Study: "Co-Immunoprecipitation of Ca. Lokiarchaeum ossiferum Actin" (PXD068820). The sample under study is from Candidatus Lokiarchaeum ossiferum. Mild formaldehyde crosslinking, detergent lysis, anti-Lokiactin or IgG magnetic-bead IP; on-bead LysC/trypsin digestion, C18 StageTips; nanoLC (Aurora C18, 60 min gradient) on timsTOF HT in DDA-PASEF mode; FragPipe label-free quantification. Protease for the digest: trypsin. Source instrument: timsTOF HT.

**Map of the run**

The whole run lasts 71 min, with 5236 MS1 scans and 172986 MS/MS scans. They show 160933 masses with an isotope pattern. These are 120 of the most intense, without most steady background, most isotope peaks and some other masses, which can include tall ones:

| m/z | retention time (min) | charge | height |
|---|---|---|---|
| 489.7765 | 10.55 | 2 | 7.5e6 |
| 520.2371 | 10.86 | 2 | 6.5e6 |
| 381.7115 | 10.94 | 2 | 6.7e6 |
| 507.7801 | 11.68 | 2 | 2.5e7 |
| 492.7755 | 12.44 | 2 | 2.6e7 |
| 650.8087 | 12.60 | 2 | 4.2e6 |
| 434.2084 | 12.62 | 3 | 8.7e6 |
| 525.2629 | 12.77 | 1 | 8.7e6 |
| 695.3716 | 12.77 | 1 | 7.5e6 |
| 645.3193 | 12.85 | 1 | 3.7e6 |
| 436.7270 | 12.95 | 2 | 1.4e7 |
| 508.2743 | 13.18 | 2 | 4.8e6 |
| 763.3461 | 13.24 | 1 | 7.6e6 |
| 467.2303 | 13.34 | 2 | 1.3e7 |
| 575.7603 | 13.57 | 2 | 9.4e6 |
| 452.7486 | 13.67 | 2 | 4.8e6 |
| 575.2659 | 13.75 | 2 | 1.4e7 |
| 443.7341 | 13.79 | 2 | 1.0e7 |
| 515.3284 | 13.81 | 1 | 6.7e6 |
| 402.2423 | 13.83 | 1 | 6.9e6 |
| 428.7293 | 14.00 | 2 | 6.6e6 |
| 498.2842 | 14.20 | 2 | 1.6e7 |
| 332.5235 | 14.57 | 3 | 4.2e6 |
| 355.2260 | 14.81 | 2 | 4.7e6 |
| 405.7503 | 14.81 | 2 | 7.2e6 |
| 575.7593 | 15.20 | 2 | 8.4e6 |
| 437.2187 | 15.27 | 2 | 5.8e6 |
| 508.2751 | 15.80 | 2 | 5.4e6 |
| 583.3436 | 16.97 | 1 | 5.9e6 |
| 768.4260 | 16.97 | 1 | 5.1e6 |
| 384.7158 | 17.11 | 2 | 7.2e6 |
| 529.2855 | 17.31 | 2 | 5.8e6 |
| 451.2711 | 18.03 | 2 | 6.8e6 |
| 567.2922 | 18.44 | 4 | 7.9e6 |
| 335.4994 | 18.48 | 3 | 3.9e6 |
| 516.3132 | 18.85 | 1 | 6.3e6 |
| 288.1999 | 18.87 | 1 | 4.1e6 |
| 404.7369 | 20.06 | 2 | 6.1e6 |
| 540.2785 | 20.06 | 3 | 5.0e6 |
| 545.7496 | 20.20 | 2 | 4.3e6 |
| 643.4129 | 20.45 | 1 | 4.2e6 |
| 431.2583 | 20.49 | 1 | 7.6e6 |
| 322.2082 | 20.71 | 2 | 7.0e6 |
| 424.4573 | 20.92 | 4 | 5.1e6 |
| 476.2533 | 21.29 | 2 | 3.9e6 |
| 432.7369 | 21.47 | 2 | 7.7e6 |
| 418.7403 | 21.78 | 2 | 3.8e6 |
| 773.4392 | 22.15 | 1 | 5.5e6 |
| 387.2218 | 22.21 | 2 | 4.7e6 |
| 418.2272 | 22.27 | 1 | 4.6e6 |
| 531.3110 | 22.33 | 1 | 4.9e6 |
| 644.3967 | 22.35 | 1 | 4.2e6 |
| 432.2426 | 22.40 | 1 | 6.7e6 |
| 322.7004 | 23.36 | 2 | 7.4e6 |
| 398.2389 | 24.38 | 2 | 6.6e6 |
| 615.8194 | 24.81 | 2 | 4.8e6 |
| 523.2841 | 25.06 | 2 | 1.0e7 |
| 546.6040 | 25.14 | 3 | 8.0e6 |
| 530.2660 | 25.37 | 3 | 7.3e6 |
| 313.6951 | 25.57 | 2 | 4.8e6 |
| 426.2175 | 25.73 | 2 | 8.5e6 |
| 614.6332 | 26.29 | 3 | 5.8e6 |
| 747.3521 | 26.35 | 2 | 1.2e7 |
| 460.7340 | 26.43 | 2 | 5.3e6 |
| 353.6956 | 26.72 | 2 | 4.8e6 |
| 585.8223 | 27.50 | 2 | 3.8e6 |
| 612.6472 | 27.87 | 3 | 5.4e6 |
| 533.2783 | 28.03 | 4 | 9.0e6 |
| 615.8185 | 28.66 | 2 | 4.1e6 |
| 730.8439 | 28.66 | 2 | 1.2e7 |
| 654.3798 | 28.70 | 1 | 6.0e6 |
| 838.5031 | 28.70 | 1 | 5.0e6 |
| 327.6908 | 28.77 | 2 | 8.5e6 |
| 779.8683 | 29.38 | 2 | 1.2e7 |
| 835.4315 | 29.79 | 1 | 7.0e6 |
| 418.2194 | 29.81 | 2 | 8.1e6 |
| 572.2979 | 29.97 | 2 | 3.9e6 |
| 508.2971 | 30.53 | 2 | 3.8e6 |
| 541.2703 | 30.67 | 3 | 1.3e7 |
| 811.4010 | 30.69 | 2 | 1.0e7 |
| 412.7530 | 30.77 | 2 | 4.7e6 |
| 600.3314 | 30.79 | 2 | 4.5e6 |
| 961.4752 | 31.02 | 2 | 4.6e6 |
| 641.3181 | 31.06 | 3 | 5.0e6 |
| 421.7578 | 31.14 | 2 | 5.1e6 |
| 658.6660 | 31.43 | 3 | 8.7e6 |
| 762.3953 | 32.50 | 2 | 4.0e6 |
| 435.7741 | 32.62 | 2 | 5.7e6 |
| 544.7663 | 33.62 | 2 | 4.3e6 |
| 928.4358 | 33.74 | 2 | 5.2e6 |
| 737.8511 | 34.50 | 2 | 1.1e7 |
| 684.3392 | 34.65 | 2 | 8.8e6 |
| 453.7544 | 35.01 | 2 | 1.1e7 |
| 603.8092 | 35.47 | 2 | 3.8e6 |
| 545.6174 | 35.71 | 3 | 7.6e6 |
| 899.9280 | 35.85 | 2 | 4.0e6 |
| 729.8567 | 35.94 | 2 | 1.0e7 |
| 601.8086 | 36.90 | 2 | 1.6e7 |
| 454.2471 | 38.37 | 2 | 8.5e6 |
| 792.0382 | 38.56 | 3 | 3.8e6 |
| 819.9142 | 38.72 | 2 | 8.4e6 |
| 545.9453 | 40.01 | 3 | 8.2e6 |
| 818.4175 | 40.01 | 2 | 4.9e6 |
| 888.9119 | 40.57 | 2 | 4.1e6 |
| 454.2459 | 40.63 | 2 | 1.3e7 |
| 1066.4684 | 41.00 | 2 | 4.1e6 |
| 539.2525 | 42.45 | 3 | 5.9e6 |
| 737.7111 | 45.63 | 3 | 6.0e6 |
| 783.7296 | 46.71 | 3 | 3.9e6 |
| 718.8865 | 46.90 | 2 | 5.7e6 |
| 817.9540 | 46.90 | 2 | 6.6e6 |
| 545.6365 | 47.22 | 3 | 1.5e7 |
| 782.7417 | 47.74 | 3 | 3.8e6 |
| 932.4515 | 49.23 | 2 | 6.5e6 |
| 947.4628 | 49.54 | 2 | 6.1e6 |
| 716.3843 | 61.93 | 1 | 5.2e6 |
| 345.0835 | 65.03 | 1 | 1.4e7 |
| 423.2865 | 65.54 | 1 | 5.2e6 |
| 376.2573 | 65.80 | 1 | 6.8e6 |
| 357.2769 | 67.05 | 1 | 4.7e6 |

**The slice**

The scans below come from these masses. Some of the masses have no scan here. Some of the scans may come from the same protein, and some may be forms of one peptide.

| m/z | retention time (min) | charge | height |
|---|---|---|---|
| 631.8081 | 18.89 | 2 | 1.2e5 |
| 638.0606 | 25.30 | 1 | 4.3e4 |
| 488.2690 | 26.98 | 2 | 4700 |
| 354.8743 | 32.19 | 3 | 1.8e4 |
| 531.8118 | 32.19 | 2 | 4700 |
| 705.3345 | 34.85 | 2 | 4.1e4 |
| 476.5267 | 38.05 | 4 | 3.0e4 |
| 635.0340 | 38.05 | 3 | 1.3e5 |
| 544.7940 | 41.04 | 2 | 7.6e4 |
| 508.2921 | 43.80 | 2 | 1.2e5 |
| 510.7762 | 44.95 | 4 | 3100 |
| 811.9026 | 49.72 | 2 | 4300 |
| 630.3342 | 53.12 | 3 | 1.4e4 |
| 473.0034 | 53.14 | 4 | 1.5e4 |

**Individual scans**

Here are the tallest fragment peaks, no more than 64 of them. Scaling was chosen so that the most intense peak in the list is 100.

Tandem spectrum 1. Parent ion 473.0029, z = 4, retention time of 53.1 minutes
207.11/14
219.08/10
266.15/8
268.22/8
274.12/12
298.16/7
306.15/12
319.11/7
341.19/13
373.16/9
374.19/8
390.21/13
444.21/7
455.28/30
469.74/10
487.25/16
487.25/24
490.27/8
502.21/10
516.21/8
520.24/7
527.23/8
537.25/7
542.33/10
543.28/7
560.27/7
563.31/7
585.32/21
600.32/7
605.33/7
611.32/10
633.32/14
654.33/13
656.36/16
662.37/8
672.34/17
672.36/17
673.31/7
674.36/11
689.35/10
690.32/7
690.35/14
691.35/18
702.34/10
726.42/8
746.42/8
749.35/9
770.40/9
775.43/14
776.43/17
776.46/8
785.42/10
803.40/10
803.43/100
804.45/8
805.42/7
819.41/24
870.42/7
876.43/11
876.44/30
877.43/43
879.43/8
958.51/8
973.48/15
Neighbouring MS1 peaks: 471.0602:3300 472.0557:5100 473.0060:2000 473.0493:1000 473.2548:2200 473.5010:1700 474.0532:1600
Suggested sequence: IGIKEDFIPGFSMLGHK, 0.99
Fragment assignments:
- 803.43: b7
- 876.44: y8
- 487.25: y9²⁺
- 819.41: y7
- 585.32: y5
- 672.36: y6
- 656.36: b6
- 973.48: y9
- 775.43: a7
- 654.33: y6-H2O
- 341.19: y3
- 785.42: b7-H2O
- 803.40: y14²⁺
- 600.32: b11-H2O²⁺
- 520.24: internal KEDF

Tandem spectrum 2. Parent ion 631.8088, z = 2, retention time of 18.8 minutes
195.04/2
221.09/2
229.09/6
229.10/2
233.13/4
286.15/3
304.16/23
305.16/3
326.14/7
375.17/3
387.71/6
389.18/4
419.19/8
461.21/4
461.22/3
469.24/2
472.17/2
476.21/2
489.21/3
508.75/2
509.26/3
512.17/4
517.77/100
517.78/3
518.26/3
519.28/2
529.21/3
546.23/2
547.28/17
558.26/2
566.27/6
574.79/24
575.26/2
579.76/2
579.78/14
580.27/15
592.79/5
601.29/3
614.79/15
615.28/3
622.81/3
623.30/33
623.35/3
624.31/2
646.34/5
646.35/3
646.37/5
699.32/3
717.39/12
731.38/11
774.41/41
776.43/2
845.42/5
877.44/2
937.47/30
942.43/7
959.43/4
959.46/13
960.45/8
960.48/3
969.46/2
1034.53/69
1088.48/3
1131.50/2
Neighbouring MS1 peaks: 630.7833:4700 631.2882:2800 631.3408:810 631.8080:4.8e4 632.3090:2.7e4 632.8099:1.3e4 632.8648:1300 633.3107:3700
Suggested sequence: NNPYGAVKDER, 0.99
Fragment assignments:
- 517.77: y9²⁺
- 1034.53: y9
- 774.41: y7
- 623.30: precursor-NH3²⁺
- 937.47: y8
- 574.79: y10²⁺
- 304.16: y2
- 547.28: y4
- 959.46: b9
- 717.39: y6
- 419.19: y3
- 326.14: b3
- 942.43: b9-NH3
- 387.71: y7²⁺
- 229.09: b2
- 566.27: y10-NH3²⁺
- 461.21: a4
- 375.17: internal NPY
- 286.15: y2-H2O
- 699.32: b7-NH3
- 646.35: y5
- 529.21: b5-NH3
- 622.81: precursor-H2O²⁺
- 489.21: b4
- 509.26: y9-NH3²⁺
- 472.17: b4-NH3
- 546.23: b5
- 508.75: y9-H2O²⁺
- 469.24: y8²⁺

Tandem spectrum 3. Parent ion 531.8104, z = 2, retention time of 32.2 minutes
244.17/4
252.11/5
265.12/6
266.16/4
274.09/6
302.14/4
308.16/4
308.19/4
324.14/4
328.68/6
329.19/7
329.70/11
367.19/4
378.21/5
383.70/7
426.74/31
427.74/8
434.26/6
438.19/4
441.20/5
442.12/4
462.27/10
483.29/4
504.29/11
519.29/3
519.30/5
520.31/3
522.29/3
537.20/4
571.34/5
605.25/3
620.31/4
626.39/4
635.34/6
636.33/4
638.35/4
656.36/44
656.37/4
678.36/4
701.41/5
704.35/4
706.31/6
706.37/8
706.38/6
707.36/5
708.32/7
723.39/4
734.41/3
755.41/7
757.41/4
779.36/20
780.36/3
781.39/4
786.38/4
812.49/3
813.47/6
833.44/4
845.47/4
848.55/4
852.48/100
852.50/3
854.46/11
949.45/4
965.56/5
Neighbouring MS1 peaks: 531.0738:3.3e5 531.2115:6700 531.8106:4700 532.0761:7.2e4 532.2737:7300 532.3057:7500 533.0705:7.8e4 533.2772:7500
Suggested sequence: PLPVHGIMAK, 0.99
Fragment assignments:
- 852.48: y8
- 656.36: y6
- 426.74: y8²⁺
- 504.29: internal PVHGI
- 462.27: y4
- 755.41: y7
- 328.68: y6²⁺
- 965.56: y9
- 378.21: y7²⁺
- 519.30: y5
- 845.47: b8
- 308.19: b3
- 483.29: y9²⁺

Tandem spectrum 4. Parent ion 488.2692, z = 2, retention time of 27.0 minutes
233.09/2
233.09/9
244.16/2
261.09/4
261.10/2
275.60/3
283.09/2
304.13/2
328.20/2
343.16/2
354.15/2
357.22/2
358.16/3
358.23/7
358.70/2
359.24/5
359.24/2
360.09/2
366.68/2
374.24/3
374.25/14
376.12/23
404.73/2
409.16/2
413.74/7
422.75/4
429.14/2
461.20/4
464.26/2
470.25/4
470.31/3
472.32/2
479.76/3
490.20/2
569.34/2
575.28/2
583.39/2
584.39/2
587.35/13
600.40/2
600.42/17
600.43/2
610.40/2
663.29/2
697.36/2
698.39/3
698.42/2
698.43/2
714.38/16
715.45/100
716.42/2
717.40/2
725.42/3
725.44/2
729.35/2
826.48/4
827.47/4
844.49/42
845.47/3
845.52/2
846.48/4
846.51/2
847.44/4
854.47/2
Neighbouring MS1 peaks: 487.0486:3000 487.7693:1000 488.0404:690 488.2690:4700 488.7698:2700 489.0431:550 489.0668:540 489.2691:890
Suggested sequence: MEDILARK, 0.95
Fragment assignments:
- 715.45: y6
- 844.49: y7
- 376.12: b3
- 600.42: y5
- 374.25: y3
- 233.09: a2
- 358.23: y6²⁺
- 413.74: y7-H2O²⁺
- 826.48: y7-H2O
- 422.75: y7²⁺
- 261.09: b2
- 479.76: precursor-NH3²⁺
- 358.16: internal EDI
- 698.42: y6-NH3
- 583.39: y5-NH3

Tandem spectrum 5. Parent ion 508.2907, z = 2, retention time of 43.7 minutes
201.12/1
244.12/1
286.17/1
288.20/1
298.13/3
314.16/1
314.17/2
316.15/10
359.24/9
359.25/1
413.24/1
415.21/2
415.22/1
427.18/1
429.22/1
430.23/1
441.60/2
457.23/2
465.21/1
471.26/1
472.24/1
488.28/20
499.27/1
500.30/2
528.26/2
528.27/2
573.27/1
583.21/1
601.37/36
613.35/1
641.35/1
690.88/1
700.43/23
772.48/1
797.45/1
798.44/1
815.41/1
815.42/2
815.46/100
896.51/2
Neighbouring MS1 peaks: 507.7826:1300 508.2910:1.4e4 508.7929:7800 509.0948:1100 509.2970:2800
Suggested sequence: TVDVIEALR, 0.99
Fragment assignments:
- 815.46: y7
- 601.37: y5
- 700.43: y6
- 488.28: y4
- 316.15: b3
- 359.24: y3
- 314.17: internal VDV
- 896.51: y8-H2O
- 415.22: b4
- 797.45: y7-H2O
- 288.20: y2
- 798.44: y7-NH3
- 471.26: y4-NH3
- 201.12: b2
- 413.24: internal VIEA

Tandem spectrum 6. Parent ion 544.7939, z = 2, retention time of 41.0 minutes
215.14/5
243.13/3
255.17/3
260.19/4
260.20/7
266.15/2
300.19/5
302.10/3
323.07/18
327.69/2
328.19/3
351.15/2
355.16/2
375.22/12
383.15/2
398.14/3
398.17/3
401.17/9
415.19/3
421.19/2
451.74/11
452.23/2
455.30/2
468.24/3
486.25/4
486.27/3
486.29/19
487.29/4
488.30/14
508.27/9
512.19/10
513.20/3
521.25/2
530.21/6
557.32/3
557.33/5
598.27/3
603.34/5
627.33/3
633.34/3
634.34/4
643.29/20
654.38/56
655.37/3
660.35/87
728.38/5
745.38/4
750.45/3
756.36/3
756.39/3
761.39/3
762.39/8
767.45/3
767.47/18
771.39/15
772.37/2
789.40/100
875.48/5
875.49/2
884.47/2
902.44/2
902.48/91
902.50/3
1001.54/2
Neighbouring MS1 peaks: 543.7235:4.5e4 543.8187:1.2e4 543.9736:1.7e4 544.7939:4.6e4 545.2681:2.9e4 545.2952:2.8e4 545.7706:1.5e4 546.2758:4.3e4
Suggested sequence: SVLEGDLDLK, 0.99
Fragment assignments:
- 789.40: y7
- 902.48: y8
- 660.35: y6
- 771.39: y7-H2O
- 488.30: y4
- 375.22: y3
- 451.74: y8²⁺
- 401.17: internal GDLD
- 260.20: y2
- 603.34: y5
- 300.19: b3
- 215.14: internal LE-CO
- 486.25: b5
- 243.13: internal LE
- 302.10: internal EGD
- 468.24: b5-H2O
- 1001.54: y9
- 772.37: y7-NH3
- 884.47: y8-H2O

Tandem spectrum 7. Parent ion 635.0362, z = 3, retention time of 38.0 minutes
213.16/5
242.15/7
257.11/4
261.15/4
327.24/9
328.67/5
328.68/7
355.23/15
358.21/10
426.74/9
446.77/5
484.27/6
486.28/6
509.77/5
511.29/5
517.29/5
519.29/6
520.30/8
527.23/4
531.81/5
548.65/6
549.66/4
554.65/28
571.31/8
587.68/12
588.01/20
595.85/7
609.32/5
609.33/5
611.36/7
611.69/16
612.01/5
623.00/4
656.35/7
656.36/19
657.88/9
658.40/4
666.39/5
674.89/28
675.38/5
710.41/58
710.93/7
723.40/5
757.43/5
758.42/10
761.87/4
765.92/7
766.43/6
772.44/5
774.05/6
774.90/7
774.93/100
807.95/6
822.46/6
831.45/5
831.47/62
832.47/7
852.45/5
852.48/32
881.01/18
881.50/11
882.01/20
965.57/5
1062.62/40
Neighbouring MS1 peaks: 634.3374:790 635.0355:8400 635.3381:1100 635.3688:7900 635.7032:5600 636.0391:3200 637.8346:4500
Compared with scan 3, the neutral mass is about 840.48 Da heavier. The peaks in common include scan 3's y5, y6, y6²⁺, y8, y8²⁺ and y9.
Suggested sequence: AAVIEAGTKPLPVHGIMAK, 0.99
Fragment assignments:
- 774.93: y15²⁺
- 831.47: y16²⁺
- 710.41: y14²⁺
- 1062.62: y10
- 852.48: y8
- 554.65: y16³⁺
- 674.89: y13²⁺
- 588.01: y17³⁺+i
- 656.36: y6
- 881.01: y17²⁺
- 355.23: b4
- 587.68: y17³⁺
- 426.74: y8²⁺
- 327.24: a4
- 765.92: y15-H2O²⁺
- 328.68: y6²⁺
- 242.15: b3
- 611.36: y18³⁺
- 595.85: y11²⁺
- 822.46: y16-H2O²⁺
- 484.27: b5
- 519.29: y5
- 213.16: internal VI
- 666.39: y13-NH3²⁺
- 531.81: y10²⁺
- 965.57: y9

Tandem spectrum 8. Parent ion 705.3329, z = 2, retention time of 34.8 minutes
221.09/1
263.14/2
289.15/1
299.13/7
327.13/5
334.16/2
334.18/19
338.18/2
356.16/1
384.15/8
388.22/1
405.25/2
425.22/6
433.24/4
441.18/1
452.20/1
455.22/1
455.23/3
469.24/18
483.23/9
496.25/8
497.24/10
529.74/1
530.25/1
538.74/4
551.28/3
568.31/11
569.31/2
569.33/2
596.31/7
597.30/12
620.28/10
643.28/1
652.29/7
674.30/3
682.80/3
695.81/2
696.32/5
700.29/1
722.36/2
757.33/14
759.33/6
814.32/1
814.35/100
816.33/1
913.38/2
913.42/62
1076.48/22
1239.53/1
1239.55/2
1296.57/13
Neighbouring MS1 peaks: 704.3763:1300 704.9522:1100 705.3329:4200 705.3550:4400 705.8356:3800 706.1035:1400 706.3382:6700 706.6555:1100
Suggested sequence: IGYYVGC(cam)TASYR, 0.99
Fragment assignments:
- 814.35: y7
- 913.42: y8
- 1076.48: y9
- 334.18: b3
- 469.24: a4
- 757.33: y6
- 1296.57: y11
- 597.30: y5
- 568.31: a5
- 497.24: b4
- 620.28: y10²⁺
- 483.23: internal GYYV
- 384.15: internal GYY
- 496.25: y4
- 596.31: b5
- 425.22: y3
- 696.32: precursor-H2O²⁺
- 538.74: y9²⁺
- 1239.55: y10
- 338.18: y2
- 529.74: y9-H2O²⁺

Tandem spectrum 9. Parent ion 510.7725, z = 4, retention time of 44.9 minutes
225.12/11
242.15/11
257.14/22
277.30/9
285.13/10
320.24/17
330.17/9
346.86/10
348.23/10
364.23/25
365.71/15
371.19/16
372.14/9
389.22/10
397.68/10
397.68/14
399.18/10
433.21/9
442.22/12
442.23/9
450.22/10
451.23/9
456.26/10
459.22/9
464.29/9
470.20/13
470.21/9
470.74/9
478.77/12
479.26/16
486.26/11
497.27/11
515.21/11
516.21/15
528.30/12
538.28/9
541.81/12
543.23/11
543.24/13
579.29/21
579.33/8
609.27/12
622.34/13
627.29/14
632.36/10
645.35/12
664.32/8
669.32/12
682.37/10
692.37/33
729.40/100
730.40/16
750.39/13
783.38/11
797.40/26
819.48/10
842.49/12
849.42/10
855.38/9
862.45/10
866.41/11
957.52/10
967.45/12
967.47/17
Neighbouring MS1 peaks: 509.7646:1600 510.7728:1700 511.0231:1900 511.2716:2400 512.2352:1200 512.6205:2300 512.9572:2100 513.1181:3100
Suggested sequence: IIHFGGDGSTVNIGHQFLK, 0.90
Fragment assignments:
- 729.40: y6
- 797.40: b8
- 364.23: b3
- 967.47: b10-H2O
- 622.34: y11²⁺
- 478.77: y8²⁺
- 842.49: y7
- 528.30: y9²⁺
- 866.41: b9-H2O
- 470.21: internal GHQF

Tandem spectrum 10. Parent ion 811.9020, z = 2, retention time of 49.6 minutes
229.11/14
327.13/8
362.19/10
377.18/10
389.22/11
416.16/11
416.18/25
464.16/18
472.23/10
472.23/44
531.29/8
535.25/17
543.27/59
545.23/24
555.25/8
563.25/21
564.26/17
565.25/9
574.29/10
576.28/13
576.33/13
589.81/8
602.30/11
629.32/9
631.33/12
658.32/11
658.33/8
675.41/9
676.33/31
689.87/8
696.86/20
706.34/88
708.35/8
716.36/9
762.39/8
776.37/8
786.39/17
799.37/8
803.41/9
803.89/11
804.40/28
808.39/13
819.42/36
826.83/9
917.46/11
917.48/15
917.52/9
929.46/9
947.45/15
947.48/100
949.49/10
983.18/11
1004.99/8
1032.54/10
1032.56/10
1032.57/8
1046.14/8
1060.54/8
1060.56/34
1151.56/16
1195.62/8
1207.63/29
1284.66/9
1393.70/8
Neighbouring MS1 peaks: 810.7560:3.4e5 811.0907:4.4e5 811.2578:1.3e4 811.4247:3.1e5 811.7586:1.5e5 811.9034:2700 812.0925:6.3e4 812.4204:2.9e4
Suggested sequence: TEGGAFIQIYAPCPR, 0.99
Fragment assignments:
- 947.48: y8
- 706.34: y6
- 543.27: y5
- 472.23: y4
- 819.42: y7
- 1060.56: y9
- 676.33: b7
- 1207.63: y10
- 804.40: b8
- 416.18: b5
- 545.23: b6-H2O
- 563.25: b6
- 696.86: y13²⁺
- 786.39: b8-H2O
- 917.48: b9
- 631.33: y11-NH3²⁺
- 389.22: internal FIQ
- 658.32: b7-H2O
- 327.13: b4-H2O

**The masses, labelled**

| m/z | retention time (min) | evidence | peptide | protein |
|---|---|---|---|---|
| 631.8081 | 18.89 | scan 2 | NNPYGAVKDER | Dihydromethanophenazine:CoB--CoM heterodisulfide reductase subunit D (A0ABY6HYH4) |
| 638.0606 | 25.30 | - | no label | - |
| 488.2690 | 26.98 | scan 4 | MEDILARK | Thiamine pyrophosphate enzyme TPP-binding domain-containing protein (A0ABY6HSV5) |
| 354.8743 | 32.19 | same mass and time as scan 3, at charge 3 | PLPVHGIMAK | Dihydromethanophenazine:CoB--CoM heterodisulfide reductase subunit D (A0ABY6HYH4) |
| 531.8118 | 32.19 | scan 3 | PLPVHGIMAK | Dihydromethanophenazine:CoB--CoM heterodisulfide reductase subunit D (A0ABY6HYH4) |
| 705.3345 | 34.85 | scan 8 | IGYYVGC(cam)TASYR | Dihydromethanophenazine:CoB--CoM heterodisulfide reductase subunit D (A0ABY6HYH4) |
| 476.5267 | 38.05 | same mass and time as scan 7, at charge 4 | AAVIEAGTKPLPVHGIMAK | Dihydromethanophenazine:CoB--CoM heterodisulfide reductase subunit D (A0ABY6HYH4) |
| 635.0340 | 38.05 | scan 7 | AAVIEAGTKPLPVHGIMAK | Dihydromethanophenazine:CoB--CoM heterodisulfide reductase subunit D (A0ABY6HYH4) |
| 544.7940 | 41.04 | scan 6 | SVLEGDLDLK | Dihydromethanophenazine:CoB--CoM heterodisulfide reductase subunit D (A0ABY6HYH4) |
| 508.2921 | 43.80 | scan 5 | TVDVIEALR | Dihydromethanophenazine:CoB--CoM heterodisulfide reductase subunit D (A0ABY6HYH4) |
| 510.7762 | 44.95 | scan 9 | IIHFGGDGSTVNIGHQFLK | Thiamine pyrophosphate enzyme TPP-binding domain-containing protein (A0ABY6HSV5) |
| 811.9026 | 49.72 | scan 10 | TEGGAFIQIYAPCPR | Thiamine pyrophosphate enzyme TPP-binding domain-containing protein (A0ABY6HSV5) |
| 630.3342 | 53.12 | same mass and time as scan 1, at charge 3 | IGIKEDFIPGFSMLGHK | Thiamine pyrophosphate enzyme TPP-binding domain-containing protein (A0ABY6HSV5) |
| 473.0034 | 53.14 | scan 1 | IGIKEDFIPGFSMLGHK | Thiamine pyrophosphate enzyme TPP-binding domain-containing protein (A0ABY6HSV5) |

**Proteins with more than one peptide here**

- Scans 1, 4, 9 and 10: 4 peptides of Thiamine pyrophosphate enzyme TPP-binding domain-containing protein (NEF87_002873, A0ABY6HSV5). These scans cover residues 7-14, 59-75, 100-114 and 332-350 of its 369 residues.
- Scans 2, 3, 5, 6, 7 and 8: 6 peptides of Dihydromethanophenazine:CoB--CoM heterodisulfide reductase subunit D (NEF87_004857, A0ABY6HYH4). These scans cover residues 75-84, 113-140, 146-156 and 176-187 of its 469 residues.